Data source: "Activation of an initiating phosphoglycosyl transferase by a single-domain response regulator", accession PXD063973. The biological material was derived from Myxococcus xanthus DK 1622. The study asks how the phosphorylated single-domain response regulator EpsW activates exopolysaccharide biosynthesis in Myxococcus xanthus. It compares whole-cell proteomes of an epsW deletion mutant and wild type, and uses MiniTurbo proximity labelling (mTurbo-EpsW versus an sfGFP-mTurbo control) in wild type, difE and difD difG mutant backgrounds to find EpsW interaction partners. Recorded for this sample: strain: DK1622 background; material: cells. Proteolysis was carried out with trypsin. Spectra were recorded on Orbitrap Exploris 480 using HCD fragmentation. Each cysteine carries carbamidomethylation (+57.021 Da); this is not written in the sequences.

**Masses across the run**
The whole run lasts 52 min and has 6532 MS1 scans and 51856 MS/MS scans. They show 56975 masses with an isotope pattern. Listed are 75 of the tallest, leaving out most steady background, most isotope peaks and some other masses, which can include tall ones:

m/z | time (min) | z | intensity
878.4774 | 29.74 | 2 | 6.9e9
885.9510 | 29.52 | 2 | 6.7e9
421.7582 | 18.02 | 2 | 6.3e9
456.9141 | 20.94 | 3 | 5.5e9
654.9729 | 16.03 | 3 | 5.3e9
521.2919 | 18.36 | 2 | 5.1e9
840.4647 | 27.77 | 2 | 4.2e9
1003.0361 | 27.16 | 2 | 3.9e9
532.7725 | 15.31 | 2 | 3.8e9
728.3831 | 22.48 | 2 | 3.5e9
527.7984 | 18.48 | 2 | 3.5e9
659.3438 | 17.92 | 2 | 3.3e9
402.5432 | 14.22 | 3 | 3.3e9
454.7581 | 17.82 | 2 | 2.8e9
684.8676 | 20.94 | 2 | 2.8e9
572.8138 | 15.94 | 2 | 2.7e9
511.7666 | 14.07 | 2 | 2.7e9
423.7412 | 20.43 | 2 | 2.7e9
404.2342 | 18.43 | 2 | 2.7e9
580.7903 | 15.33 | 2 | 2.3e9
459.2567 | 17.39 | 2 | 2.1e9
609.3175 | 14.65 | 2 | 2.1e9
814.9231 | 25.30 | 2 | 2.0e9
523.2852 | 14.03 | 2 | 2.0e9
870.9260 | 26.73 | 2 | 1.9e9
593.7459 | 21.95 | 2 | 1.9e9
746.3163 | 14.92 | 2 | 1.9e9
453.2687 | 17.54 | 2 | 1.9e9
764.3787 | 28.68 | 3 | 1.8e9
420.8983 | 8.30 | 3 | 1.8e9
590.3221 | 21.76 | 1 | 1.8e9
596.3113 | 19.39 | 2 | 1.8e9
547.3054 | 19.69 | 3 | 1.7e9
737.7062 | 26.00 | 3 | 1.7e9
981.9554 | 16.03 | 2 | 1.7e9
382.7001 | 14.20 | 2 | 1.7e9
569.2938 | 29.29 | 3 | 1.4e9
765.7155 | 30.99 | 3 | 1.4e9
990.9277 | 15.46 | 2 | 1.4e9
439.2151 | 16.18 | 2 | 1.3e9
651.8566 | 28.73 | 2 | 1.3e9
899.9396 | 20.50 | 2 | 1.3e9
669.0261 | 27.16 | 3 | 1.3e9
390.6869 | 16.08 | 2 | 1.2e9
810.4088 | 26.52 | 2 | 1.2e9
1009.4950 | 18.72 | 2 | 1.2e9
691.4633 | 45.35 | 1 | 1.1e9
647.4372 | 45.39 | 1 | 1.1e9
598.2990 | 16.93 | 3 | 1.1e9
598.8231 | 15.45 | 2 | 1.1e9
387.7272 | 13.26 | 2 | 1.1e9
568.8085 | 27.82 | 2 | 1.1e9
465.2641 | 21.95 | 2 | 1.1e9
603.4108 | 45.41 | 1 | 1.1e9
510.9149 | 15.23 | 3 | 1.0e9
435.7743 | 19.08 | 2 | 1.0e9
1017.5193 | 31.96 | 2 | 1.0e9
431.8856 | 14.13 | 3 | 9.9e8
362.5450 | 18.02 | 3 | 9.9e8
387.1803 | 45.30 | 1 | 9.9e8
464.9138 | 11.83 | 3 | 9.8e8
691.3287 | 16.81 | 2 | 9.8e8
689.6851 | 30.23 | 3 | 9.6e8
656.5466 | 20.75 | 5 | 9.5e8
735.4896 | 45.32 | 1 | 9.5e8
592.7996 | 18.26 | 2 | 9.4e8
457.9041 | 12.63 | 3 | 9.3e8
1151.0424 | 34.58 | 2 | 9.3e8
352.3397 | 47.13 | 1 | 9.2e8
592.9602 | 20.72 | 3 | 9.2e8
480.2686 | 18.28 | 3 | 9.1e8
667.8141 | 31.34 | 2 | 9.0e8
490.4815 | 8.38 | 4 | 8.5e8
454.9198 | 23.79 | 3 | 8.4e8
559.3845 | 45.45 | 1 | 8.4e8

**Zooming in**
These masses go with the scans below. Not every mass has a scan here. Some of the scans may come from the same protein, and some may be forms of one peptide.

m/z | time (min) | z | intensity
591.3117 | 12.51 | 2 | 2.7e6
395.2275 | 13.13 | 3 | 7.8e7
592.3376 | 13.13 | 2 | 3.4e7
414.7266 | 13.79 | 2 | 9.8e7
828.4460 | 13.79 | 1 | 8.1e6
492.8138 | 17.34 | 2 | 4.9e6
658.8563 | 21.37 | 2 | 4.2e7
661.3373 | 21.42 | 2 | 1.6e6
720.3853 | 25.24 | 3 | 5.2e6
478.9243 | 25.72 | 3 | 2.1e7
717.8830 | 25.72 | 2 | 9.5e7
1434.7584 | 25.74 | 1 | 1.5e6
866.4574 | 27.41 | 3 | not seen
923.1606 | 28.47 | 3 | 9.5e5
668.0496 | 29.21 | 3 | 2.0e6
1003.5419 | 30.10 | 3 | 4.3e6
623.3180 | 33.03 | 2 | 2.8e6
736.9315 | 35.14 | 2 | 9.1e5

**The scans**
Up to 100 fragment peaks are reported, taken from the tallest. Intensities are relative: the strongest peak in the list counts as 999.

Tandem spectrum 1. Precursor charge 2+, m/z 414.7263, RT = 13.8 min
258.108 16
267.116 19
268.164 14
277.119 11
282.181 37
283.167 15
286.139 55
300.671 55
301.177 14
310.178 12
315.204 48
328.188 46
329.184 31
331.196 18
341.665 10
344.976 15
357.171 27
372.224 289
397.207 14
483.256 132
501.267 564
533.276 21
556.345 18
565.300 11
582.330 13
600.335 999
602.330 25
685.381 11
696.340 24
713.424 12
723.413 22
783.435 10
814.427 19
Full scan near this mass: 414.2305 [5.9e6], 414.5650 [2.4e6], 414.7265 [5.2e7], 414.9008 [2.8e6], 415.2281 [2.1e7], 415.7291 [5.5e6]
Peptide call: DLVEGAPK
Chance of being right: 0.99
Matched peaks: y6+ at 600.335 | y5+ at 501.267 | y4+ at 372.224 | y5-H2O+ at 483.256 | y6++ at 300.671 | internal VEG at 286.139 | y3+ at 315.204 | b3+ at 328.188 | internal EGA at 258.108 | y6-H2O+ at 582.330 | b3-H2O+ at 310.178 | y7+ at 713.424

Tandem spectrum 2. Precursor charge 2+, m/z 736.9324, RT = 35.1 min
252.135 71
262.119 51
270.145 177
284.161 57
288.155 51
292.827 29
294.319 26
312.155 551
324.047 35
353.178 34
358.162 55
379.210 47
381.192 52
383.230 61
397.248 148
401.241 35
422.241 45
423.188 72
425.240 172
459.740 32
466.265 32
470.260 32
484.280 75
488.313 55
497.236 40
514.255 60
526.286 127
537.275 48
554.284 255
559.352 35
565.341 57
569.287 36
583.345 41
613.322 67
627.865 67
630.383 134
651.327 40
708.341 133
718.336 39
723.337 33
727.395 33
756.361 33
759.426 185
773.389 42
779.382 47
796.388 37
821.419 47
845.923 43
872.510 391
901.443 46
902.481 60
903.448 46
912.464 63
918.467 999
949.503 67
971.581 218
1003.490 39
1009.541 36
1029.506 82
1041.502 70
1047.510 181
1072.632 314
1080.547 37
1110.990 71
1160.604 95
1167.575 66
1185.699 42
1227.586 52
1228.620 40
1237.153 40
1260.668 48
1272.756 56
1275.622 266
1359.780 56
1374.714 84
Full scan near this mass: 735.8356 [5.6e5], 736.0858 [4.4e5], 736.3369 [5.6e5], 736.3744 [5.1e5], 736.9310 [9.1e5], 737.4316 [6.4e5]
Peptide call: LSSLTVLEAAELVK
Chance of being right: 0.99
Matched peaks: y8+ at 872.510 | y10+ at 1072.632 | y9+ at 971.581 | y7+ at 759.426 | b3-H2O+ at 270.145 | y6+ at 630.383 | b5-H2O+ at 484.280 | y12-H2O++ at 627.865 | b4-H2O+ at 383.230 | y12+ at 1272.756 | y13+ at 1359.780 | y4+ at 488.313 | b3+ at 288.155 | y11+ at 1185.699 | b6-H2O+ at 583.345 | y5+ at 559.352 | b4+ at 401.241

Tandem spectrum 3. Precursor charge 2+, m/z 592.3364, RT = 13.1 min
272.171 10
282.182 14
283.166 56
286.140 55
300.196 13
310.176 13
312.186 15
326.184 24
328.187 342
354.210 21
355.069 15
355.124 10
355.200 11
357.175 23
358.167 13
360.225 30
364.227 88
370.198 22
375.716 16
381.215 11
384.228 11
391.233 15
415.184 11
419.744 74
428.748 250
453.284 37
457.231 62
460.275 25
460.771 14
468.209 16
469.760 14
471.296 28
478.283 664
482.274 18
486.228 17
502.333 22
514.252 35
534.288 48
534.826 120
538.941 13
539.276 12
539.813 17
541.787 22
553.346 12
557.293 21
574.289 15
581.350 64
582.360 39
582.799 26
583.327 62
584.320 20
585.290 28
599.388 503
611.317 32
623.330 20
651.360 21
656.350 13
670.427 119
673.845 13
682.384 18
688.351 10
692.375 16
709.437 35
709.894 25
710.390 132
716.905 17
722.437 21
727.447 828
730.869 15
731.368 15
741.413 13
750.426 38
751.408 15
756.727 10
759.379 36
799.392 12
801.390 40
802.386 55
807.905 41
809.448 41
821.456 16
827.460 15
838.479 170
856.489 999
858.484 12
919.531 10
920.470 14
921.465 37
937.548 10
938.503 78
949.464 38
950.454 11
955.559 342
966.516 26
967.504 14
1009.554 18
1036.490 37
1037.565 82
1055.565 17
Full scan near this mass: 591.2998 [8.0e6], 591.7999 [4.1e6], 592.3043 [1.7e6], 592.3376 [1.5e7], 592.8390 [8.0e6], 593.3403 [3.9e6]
Against scan 1, this peptide measures about 355.22 Da heavier. Shared peaks include scan 1's b3+. Moved by the same mass, divided by the ion's charge: that scan's y3+ to 670.427 (y6+ here), y4+ to 727.447 (y7+ here), y5+ to 856.489 (y8+ here), y6+ to 955.559 (y9+ here), y6++ to 478.283 (y9++ here).
Peptide call: DLVEGAPK(+14.02)NVK
Chance of being right: 0.90
Matched peaks: y8+ at 856.489 | y7+ at 727.447 | y9++ at 478.283 | y5+ at 599.388 | y9+ at 955.559 | b3+ at 328.187 | y8++ at 428.748 | y8-H2O+ at 838.479 | y10++ at 534.826 | y6+ at 670.427 | y7++ at 364.227 | b10+ at 1037.565 | b9+ at 938.503 | y8-H2O++ at 419.744 | b4+ at 457.231 | internal VEG at 286.140 | y5-NH3+ at 582.360 | b9-NH3+ at 921.465 | internal PK(+14.02)NV at 453.284 | b5+ at 514.252 | y3+ at 360.225 | b6+ at 585.290 | internal VEGA at 357.175 | y4+ at 502.333 | a6+ at 557.293 | b3-H2O+ at 310.176 | y5++ at 300.196 | y9-H2O+ at 937.548

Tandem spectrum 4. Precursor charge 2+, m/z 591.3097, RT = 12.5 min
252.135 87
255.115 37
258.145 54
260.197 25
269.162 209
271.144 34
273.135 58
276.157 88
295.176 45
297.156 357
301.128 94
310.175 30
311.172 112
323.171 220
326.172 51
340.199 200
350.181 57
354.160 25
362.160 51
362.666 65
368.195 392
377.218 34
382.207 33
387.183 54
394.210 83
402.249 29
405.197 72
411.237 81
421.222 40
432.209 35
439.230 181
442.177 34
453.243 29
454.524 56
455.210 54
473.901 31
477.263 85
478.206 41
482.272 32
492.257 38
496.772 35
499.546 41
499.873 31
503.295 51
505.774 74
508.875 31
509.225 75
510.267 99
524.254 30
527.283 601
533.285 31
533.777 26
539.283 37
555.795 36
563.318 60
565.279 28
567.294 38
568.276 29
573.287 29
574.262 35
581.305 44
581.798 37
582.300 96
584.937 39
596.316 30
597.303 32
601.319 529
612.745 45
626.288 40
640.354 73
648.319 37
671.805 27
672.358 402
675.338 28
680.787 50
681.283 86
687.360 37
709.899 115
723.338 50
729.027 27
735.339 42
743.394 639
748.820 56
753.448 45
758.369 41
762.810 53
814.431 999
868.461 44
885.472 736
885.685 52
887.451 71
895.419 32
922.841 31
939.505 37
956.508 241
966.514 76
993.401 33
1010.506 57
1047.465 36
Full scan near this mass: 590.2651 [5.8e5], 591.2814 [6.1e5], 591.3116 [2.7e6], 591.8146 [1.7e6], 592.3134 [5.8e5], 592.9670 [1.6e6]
Peptide call: AGPAAAAAPVEEK
Chance of being right: 0.99
Matched peaks: y8+ at 814.431 | y9+ at 885.472 | y7+ at 743.394 | y11++ at 527.283 | y5+ at 601.319 | y6+ at 672.358 | b5+ at 368.195 | b4+ at 297.156 | y10+ at 956.508 | a4+ at 269.162 | a5+ at 340.199 | b6+ at 439.230 | internal PAAA at 311.172 | b7+ at 510.267 | p-H2O++ at 582.300 | y2+ at 276.157 | a6+ at 411.237 | y3+ at 405.197 | b5-H2O+ at 350.181 | y3-H2O+ at 387.183 | y2-H2O+ at 258.145 | internal PVE at 326.172 | b8+ at 581.305 | b6-H2O+ at 421.222 | b7-H2O+ at 492.257 | y12++ at 555.795 | internal PAAAA at 382.207 | a7+ at 482.272 | internal PAAAAA at 453.243

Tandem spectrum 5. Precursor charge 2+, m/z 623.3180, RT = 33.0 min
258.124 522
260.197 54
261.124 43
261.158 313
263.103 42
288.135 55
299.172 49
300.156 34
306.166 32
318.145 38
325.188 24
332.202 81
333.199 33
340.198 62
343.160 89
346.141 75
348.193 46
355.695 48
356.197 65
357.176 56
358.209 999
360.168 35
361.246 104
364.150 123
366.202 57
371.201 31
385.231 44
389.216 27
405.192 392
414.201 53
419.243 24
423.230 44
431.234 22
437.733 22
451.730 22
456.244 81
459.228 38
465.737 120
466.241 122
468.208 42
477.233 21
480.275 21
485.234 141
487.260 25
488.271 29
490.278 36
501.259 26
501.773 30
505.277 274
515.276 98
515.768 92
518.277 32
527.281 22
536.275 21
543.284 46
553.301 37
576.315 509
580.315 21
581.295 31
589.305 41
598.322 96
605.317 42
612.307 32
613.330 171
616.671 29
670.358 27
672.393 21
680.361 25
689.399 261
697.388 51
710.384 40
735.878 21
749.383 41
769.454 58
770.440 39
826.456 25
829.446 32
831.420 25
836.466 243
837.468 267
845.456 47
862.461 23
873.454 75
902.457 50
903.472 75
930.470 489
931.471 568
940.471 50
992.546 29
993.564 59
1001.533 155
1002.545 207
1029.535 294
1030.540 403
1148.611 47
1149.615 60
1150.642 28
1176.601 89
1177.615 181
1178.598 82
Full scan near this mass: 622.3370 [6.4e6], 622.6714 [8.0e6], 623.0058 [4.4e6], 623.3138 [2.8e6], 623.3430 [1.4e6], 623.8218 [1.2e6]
Peptide call: ADLNAIVDQLSS
Chance of being right: 0.75
Matched peaks: b5+ at 485.234 | b6+ at 598.322 | b4+ at 414.201 | b7+ at 697.388 | b9+ at 940.471 | b5-NH3+ at 468.208 | b3+ at 300.156 | y3+ at 306.166 | b6-NH3+ at 581.295 | b7-NH3+ at 680.361 | b6-H2O+ at 580.315

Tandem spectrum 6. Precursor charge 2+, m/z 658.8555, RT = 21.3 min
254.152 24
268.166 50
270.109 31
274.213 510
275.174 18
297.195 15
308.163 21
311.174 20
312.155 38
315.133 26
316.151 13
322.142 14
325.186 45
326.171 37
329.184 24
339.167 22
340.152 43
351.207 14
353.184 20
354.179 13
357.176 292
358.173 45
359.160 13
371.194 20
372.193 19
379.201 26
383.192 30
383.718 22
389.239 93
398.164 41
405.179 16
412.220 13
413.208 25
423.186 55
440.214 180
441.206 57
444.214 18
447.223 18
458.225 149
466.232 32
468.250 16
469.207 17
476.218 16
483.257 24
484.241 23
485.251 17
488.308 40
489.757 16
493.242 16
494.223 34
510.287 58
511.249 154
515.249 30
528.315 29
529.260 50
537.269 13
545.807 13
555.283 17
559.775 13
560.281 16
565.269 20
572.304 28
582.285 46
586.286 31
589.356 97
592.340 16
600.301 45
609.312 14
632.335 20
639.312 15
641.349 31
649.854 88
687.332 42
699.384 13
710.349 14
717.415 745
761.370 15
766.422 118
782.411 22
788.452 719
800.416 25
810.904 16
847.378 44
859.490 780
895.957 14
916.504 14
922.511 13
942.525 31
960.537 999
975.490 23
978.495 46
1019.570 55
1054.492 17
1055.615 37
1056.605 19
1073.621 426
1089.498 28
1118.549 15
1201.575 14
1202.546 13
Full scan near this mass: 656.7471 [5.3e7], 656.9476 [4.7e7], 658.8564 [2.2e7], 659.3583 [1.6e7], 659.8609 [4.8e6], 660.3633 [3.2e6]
Peptide call: no peptide assigned

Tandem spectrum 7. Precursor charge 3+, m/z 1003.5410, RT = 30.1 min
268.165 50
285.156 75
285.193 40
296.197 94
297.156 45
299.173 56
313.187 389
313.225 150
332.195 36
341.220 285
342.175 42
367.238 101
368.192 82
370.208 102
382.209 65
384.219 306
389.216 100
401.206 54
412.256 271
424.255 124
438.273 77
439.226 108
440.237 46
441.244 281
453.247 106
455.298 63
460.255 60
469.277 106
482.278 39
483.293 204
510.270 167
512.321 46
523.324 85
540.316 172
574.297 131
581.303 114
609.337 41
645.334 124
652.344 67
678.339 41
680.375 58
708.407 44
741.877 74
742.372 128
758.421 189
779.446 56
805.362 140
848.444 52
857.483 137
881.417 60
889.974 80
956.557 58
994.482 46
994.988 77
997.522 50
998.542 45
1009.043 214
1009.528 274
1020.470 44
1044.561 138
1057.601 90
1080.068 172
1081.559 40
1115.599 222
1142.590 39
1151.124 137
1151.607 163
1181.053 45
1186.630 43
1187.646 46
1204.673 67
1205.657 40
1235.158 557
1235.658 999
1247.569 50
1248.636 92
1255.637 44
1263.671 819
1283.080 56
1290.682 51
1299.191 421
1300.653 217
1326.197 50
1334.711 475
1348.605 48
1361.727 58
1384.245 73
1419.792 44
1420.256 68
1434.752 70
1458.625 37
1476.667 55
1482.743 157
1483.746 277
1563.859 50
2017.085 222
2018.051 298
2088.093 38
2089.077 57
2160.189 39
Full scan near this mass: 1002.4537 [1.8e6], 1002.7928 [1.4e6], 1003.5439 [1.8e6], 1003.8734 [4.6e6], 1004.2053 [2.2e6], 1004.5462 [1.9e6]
Peptide call: AVAVAAGPAAAAAPVEEKTEFTVVLANAGANK
Chance of being right: 0.99
Matched peaks: y25++ 13C at 1235.658 | y26++ at 1263.671 | y25++ at 1235.158 | y28++ at 1334.711 | y27++ at 1299.191 | internal AVAA at 313.187 | b4+ at 341.220 | b5+ at 412.256 | y19+ at 2017.085 | y22++ at 1115.599 | y19++ at 1009.043 | b6+ at 483.293 | y8+ at 758.421 | b7+ at 540.316 | y21++ at 1080.068 | a4+ at 313.225 | y20++ at 1044.561 | y23++ at 1151.124 | y9+ at 857.483 | y6+ at 574.297 | y7+ at 645.334 | internal PAAAAA at 453.247 | internal LANA at 370.208 | y4+ at 389.216 | y11+ at 1057.601 | internal AAAA at 285.156 | y29++ at 1384.245 | y14+ at 1434.752 | y12+ at 1204.673 | internal PAAAA at 382.209 | a6+ at 455.298 | y5+ at 460.255 | y10+ at 956.557 | internal LAN at 299.173 | b10+ at 779.446 | y27-NH3++ at 1290.682 | internal APV at 268.165 | y28-NH3++ at 1326.197 | y12-NH3+ at 1187.646 | a7+ at 512.321 | internal AAGP at 297.156 | b9+ at 708.407 | y24++ at 1186.630 | y23-NH3++ at 1142.590 | y20+ at 2088.093 | y3+ at 332.195

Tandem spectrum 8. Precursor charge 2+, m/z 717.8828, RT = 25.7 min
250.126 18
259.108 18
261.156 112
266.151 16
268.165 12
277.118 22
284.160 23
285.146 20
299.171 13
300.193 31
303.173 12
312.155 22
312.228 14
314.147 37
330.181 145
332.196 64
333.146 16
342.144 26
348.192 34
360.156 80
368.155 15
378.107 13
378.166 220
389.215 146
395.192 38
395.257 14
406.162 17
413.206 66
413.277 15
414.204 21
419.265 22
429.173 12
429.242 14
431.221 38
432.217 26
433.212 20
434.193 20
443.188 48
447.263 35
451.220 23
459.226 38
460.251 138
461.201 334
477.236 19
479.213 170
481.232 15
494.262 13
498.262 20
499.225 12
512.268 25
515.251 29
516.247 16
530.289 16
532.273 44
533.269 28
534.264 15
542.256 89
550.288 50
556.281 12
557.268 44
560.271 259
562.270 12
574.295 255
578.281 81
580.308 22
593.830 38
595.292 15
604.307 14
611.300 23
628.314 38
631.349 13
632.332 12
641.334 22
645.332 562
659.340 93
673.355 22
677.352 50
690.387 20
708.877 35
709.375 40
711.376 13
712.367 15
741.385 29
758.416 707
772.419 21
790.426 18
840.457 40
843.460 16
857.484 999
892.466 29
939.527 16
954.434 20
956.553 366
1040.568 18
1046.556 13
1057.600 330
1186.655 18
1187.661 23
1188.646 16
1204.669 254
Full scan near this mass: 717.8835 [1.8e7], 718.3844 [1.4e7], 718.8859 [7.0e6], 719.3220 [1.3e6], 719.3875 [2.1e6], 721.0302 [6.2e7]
Against scan 7, the neutral mass is about 1573.85 Da lighter. Recurring here: that scan's y5+, y6+, y7+, y8+, y9+, y10+, y11+ and y12+.
Peptide call: TEFTVVLANAGANK
Chance of being right: 0.99
Matched peaks: y9+ at 857.484 | y8+ at 758.416 | y7+ at 645.332 | y10+ at 956.553 | b4-H2O+ at 461.201 | y11+ at 1057.600 | b5-H2O+ at 560.271 | y6+ at 574.295 | y12+ at 1204.669 | b3+ at 378.166 | b4+ at 479.213 | y4+ at 389.215 | internal FTV-H2O at 330.181 | y5+ at 460.251 | y2+ at 261.156 | b6-H2O+ at 659.340 | b5+ at 578.281 | b3-H2O+ at 360.156 | y3+ at 332.196 | a5+ at 550.288 | b6+ at 677.352 | y6-NH3+ at 557.268 | y9-NH3+ at 840.457 | p-NH3++ at 709.375 | y12-H2O++ at 593.830 | internal ANAG at 314.147 | internal FTVV at 447.263 | p-H2O++ at 708.877 | internal FTV at 348.192 | internal TVV at 300.193 | y8-NH3+ at 741.385 | a4+ at 451.220 | y12-H2O+ 13C at 1187.661 | internal EF at 277.118 | b7-H2O+ at 772.419 | internal EFTV at 477.236 | y12-H2O+ at 1186.655 | internal EF-H2O at 259.108 | y11-NH3+ at 1040.568 | b8-H2O+ at 843.460 | y10-NH3+ at 939.527 | internal TVVL at 413.277 | y9++ at 429.242 | internal VVL at 312.228 | internal LAN at 299.171 | b10+ at 1046.556

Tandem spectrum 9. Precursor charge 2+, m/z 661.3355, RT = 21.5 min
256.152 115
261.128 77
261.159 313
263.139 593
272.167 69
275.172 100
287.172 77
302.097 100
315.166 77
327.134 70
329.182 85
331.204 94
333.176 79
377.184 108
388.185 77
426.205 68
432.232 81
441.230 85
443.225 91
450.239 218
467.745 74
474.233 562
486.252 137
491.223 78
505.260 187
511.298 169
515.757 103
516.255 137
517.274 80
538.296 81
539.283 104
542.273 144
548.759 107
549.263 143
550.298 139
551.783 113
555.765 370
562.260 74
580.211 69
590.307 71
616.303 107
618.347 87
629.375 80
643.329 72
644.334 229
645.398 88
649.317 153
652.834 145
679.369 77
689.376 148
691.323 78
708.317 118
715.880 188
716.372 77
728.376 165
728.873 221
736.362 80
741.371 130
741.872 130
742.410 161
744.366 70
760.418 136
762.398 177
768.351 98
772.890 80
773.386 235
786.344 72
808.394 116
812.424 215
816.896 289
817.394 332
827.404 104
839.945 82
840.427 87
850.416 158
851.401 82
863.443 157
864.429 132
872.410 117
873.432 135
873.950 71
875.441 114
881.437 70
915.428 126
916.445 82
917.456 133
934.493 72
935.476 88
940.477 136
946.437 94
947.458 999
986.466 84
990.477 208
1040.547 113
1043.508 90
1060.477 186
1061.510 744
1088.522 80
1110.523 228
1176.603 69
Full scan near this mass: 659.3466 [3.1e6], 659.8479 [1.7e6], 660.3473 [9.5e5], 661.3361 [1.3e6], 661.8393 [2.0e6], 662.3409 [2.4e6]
Peptide call: FLADDAAITEAGK
Chance of being right: 0.99
Matched peaks: y11+ at 1061.510 | b8+ at 817.394 | b2+ at 261.159 | y10+ at 990.477 | y5+ at 505.260 | y8-H2O+ at 742.410 | y7+ at 689.376 | p-NH3++ at 652.834 | y8+ at 760.418 | y9+ at 875.441 | y3+ at 275.172 | y11-H2O+ at 1043.508 | y6+ at 618.347 | b5+ at 562.260

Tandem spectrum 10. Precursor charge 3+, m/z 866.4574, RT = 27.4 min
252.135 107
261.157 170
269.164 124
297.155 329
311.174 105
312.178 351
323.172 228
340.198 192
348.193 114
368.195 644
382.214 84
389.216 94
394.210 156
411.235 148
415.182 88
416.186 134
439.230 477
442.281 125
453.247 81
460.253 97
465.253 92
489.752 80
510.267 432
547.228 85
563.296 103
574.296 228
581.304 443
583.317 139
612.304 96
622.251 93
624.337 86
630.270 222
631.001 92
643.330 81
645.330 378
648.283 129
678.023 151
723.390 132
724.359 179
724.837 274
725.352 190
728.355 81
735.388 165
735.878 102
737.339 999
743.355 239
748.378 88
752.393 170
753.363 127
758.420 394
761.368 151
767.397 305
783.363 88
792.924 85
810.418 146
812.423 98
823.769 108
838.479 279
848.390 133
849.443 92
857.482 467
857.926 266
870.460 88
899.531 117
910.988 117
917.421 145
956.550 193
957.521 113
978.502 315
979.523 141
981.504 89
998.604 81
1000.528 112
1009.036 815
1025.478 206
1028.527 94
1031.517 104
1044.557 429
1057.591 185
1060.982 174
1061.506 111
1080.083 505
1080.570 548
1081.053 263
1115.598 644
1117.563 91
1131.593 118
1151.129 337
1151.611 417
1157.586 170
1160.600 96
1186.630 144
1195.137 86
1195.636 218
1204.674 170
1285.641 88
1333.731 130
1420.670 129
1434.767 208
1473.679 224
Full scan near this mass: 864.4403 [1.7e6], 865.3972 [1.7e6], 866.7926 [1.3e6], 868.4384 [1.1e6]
Against scan 7, the neutral mass is about 411.25 Da lighter. Shared peaks include scan 7's y12+, y14+, y19++, y20++, y21++, y22++, y23++ and y24++. Moved by the same mass: scan 7's b9+ to 297.155 (b4+ here), b10+ to 368.195 (b5+ here).
Peptide call: AGPAAAAAPVEEKTEFTVVLANAGANK
Chance of being right: 0.99
Matched peaks: y19++ at 1009.036 | b5+ at 368.195 | y22++ at 1115.598 | y21++ at 1080.083 | b6+ at 439.230 | y9+ at 857.482 | b8+ at 581.304 | b7+ at 510.267 | y20++ at 1044.557 | y8+ at 758.420 | y7+ at 645.330 | y23++ at 1151.129 | b4+ at 297.155 | y6+ at 574.296 | y7++ at 323.172 | y14+ at 1434.767 | y10+ at 956.550 | a5+ at 340.198 | y11+ at 1057.591 | y2+ at 261.157 | y12+ at 1204.674 | a6+ at 411.235 | y24++ at 1186.630 | y13+ at 1333.731 | a4+ at 269.164 | y17++ at 910.988 | internal FTV at 348.193 | y19-NH3++ at 1000.528 | y25+++ at 823.769 | internal PAAA at 311.174 | b8-H2O+ at 563.296 | y5+ at 460.253 | b25-NH3++ at 1160.600 | y4+ at 389.216 | internal PAAAAA at 453.247

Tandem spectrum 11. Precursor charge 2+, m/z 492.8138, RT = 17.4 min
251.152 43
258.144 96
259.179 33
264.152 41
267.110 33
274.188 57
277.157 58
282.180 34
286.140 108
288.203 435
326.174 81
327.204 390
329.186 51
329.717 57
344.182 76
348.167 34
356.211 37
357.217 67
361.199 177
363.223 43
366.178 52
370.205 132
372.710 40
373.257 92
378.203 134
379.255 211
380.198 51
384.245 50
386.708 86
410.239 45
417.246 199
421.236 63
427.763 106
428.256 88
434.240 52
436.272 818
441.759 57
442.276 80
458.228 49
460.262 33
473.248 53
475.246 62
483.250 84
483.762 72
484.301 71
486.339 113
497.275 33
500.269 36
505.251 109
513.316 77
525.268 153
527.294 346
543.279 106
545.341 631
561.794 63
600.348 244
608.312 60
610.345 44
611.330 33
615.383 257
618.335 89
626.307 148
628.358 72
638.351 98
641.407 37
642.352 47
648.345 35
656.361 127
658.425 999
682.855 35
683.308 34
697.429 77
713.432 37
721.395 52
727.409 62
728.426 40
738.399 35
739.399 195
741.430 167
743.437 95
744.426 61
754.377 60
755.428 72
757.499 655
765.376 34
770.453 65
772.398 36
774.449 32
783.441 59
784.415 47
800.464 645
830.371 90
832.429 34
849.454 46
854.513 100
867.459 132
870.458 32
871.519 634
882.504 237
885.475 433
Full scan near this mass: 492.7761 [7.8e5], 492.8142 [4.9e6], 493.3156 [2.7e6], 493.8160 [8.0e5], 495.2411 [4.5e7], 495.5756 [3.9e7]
Peptide call: INVIKEIR
Chance of being right: 0.99
Matched peaks: y5+ at 658.425 | y7++ at 436.272 | y6+ at 757.499 | y4+ at 545.341 | y2+ at 288.203 | b3+ at 327.204 | y6++ at 379.255 | y3+ at 417.246 | y7-NH3++ at 427.763 | y7-NH3+ at 854.513 | internal KE at 258.144 | b6+ at 697.429 | p-NH3++ at 484.301 | y5++ at 329.717 | y5-NH3+ at 641.407
Probably co-isolated: LAGQEIVVR [z=2] - y2+ at 274.188 | y3+ at 373.257 | y4+ at 486.339 | y5+ at 615.383 | y6+ at 743.437 | y7+ at 800.464

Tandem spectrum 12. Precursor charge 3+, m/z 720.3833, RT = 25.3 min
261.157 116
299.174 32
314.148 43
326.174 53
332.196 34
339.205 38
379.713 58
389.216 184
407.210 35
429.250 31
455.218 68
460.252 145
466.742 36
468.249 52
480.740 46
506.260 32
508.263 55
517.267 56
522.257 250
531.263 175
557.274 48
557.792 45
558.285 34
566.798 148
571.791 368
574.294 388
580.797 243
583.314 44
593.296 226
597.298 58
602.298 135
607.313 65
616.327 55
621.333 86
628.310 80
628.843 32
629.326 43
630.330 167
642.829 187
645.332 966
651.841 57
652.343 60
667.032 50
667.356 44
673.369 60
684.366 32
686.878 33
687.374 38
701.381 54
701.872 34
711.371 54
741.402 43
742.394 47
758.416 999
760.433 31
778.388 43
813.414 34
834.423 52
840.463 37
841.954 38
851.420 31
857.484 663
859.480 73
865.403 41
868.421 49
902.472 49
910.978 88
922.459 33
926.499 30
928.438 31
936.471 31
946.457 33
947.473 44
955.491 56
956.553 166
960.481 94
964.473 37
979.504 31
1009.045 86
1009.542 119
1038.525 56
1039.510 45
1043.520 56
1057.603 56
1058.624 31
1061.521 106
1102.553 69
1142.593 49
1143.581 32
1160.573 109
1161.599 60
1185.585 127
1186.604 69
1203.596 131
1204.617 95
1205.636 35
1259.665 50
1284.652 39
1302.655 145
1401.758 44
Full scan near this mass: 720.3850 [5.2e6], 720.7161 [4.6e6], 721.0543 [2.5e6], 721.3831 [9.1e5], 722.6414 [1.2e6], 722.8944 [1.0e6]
Relative to scan 10, this peptide measures about 438.22 Da lighter. Shared peaks include that scan's y6+, y7+, y8+, y9+, y10+, y11+, y17++ and y19++.
Peptide call: AAPVEEKTEFTVVLANAGANK
Chance of being right: 0.99
Matched peaks: y8+ at 758.416 | y7+ at 645.332 | y9+ at 857.484 | y6+ at 574.294 | b11-H2O++ at 593.296 | b12-H2O++ at 642.829 | y4+ at 389.216 | y10+ at 956.553 | y5+ at 460.252 | b12+ at 1302.655 | b11++ at 602.298 | b11+ at 1203.596 | b11-H2O+ at 1185.585 | y19++ 13C at 1009.542 | y2+ at 261.157 | y17++ at 910.978 | y19++ at 1009.045 | y7-NH3+ at 628.310 | b10+ at 1102.553 | internal PVEE at 455.218 | b12++ 13C at 652.343 | b6+ at 597.298 | y8++ at 379.713 | b12++ at 651.841 | b9+ at 955.491 | y11+ at 1057.603 | internal PVE at 326.174 | b5+ at 468.249 | y17-NH3++ at 902.472 | y6-NH3+ at 557.274 | internal PVEEK at 583.314 | y13++ at 667.356 | internal ANAG at 314.148 | y8-NH3+ at 741.402 | b12-H2O+ at 1284.652 | b4+ at 339.205 | y9-NH3+ at 840.463 | y3+ at 332.196 | internal KTEF at 506.260 | internal LAN at 299.174 | y9++ at 429.250

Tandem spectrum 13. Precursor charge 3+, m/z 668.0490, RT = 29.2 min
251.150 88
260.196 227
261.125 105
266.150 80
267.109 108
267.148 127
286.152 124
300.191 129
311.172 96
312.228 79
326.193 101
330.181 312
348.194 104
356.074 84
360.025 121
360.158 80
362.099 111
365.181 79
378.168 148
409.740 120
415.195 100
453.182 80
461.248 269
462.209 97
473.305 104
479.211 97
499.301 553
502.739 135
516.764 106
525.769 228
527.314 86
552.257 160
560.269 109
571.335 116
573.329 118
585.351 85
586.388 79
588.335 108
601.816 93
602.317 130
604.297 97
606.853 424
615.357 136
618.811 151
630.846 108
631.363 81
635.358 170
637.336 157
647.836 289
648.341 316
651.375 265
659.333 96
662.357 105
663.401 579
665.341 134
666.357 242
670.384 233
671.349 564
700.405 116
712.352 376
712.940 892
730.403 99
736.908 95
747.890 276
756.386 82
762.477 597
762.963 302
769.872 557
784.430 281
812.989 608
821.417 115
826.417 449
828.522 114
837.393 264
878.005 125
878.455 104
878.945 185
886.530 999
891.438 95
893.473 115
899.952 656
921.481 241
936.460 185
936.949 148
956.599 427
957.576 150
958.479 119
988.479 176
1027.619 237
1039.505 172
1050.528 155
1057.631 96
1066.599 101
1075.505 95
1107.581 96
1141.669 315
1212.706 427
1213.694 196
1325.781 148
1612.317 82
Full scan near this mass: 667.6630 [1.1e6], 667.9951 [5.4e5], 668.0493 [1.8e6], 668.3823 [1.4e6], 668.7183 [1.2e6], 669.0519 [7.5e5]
Against scan 8, this peptide measures about 567.37 Da heavier. Recurring here: scan 8's b3+ and b4+. Moved by the same mass: scan 8's y2+ to 828.522 (y7+ here), y4+ to 956.599 (y9+ here), y5+ to 1027.619 (y10+ here), y6+ to 1141.669 (y11+ here), y7+ to 1212.706 (y12+ here).
Peptide call: TEFTVVLANAGANKINVIK
Chance of being right: 0.99
Matched peaks: y17++ at 886.530 | y14++ at 712.940 | y16++ at 812.989 | y15++ at 762.477 | y13++ at 663.401 | y12+ at 1212.706 | y9+ at 956.599 | y12++ at 606.853 | y11+ at 1141.669 | internal FTV-H2O at 330.181 | y10+ at 1027.619 | y2+ at 260.196 | y13+ at 1325.781 | b3+ at 378.168 | internal TVV at 300.191 | y17-NH3++ at 878.005 | b9-NH3+ at 958.479 | y11++ at 571.335 | y7+ at 828.522 | b5-H2O+ at 560.269 | y4+ at 473.305 | internal FTV at 348.194 | b4+ at 479.211 | b6-H2O+ at 659.333 | b3-H2O+ at 360.158 | internal VVL at 312.228 | y5+ at 586.388

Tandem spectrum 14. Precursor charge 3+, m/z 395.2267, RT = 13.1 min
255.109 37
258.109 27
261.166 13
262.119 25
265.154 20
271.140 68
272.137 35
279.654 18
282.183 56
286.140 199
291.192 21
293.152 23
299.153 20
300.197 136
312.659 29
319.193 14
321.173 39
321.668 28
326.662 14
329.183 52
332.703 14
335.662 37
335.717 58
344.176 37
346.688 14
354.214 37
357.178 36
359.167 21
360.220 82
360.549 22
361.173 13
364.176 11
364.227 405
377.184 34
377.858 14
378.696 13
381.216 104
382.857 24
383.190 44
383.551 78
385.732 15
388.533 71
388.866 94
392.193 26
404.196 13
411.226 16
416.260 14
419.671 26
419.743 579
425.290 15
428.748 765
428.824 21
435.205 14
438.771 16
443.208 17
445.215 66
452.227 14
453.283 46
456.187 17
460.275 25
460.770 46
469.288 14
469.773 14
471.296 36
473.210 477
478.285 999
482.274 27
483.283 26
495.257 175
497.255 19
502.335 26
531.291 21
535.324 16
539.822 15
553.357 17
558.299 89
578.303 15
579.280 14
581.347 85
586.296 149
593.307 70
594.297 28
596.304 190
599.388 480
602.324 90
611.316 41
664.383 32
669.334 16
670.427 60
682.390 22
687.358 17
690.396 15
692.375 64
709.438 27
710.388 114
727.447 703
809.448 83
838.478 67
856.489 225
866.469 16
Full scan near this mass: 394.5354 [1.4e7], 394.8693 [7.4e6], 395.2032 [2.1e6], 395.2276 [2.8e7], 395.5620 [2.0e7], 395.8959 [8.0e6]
The same neutral mass as scan 3, at another charge and at about the same time. Recurring here: scan 3's y5+, y5++, y6+, y7+, y7++, y8+, y8++ and y9++.
Peptide call: DLVEGAPK(+14.02)NVK
Chance of being right: 0.90
Matched peaks: y9++ at 478.285 | y8++ at 428.748 | y7+ at 727.447 | y8-H2O++ at 419.743 | y5+ at 599.388 | y7++ at 364.227 | y8+ at 856.489 | internal VEG at 286.140 | y5++ at 300.197 | y8-H2O+ at 838.478 | y6+ at 670.427 | y6++ at 335.717 | internal PK(+14.02)NV at 453.283 | internal PK(+14.02)N at 354.214 | internal VEGA at 357.178 | internal EGA at 258.109 | y4+ at 502.335 | y9-NH3++ at 469.773 | y9+++ at 319.193

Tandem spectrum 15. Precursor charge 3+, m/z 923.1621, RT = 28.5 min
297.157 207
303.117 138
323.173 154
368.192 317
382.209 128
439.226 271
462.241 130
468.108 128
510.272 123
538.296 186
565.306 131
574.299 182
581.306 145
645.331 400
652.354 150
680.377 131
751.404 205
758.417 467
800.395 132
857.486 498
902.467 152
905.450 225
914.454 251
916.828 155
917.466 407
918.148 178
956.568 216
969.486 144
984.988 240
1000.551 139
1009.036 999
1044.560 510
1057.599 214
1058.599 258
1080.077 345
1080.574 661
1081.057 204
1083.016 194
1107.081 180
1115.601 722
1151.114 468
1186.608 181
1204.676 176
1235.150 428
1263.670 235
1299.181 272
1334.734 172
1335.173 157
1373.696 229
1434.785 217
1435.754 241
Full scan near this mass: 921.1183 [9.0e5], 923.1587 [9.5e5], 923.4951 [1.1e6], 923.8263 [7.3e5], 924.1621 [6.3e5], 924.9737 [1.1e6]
Compared with scan 10, the neutral mass is about 170.11 Da heavier. Recurring here: scan 10's y11+, y12+, y19++, y20++, y21++, y22++, y23++ and y24++. Moved by the same mass: that scan's b5+ to 538.296 (b7+ here), b7+ to 680.377 (b9+ here), b8+ to 751.404 (b10+ here).
Peptide call: VAAGPAAAAAPVEEKTEFTVVLANAGANK
Chance of being right: 0.99
Matched peaks: y19++ at 1009.036 | y22++ at 1115.601 | y21++ 13C at 1080.574 | y20++ at 1044.560 | y9+ at 857.486 | y23++ at 1151.114 | y8+ at 758.417 | y25++ at 1235.150 | p-NH3+++ at 917.466 | y7+ at 645.331 | y21++ at 1080.077 | y27++ at 1299.181 | y11+ 13C at 1058.599 | y26++ at 1263.670 | b16+ at 1434.785 | y10+ at 956.568 | y11+ at 1057.599 | internal AAGP at 297.157 | b10+ at 751.404 | b7+ at 538.296 | y6+ at 574.299 | y24++ at 1186.608 | y22-NH3++ at 1107.081 | y12+ at 1204.676 | y7++ at 323.173 | y17-NH3++ at 902.467 | b9+ at 680.377 | internal PAAAA at 382.209

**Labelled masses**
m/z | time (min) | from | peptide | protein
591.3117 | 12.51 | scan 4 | AGPAAAAAPVEEK | rplL
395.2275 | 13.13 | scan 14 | DLVEGAPK(+14.02)NVK | rplL
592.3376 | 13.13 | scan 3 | DLVEGAPK(+14.02)NVK | rplL
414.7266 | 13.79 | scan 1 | DLVEGAPK | rplL
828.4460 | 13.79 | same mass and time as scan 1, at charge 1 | DLVEGAPK | rplL
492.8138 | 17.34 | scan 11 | INVIKEIR | rplL
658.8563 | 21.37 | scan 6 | unknown | -
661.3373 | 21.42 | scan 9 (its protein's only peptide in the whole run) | FLADDAAITEAGK | pkn5 (rests on one peptide)
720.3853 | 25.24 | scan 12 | AAPVEEKTEFTVVLANAGANK | rplL
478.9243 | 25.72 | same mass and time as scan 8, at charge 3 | TEFTVVLANAGANK | rplL
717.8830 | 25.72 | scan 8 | TEFTVVLANAGANK | rplL
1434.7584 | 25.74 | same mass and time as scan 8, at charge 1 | TEFTVVLANAGANK | rplL
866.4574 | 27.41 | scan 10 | AGPAAAAAPVEEKTEFTVVLANAGANK | rplL
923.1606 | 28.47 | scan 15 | VAAGPAAAAAPVEEKTEFTVVLANAGANK | rplL
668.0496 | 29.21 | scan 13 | TEFTVVLANAGANKINVIK | rplL
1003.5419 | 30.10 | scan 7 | AVAVAAGPAAAAAPVEEKTEFTVVLANAGANK | rplL
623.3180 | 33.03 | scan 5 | ADLNAIVDQLSS (uncertain) | rplL, if the peptide is right
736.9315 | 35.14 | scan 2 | LSSLTVLEAAELVK | rplL

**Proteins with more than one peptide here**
- Scans 1, 2, 3, 4, 7, 8, 10, 11, 12, 13, 14 and 15: 11 peptides of Large ribosomal subunit protein bL12 (rplL, Q1D7U4). These scans cover residues 11-24, 36-75 and 87-97 of its 122 residues. Scan 5 may belong here too.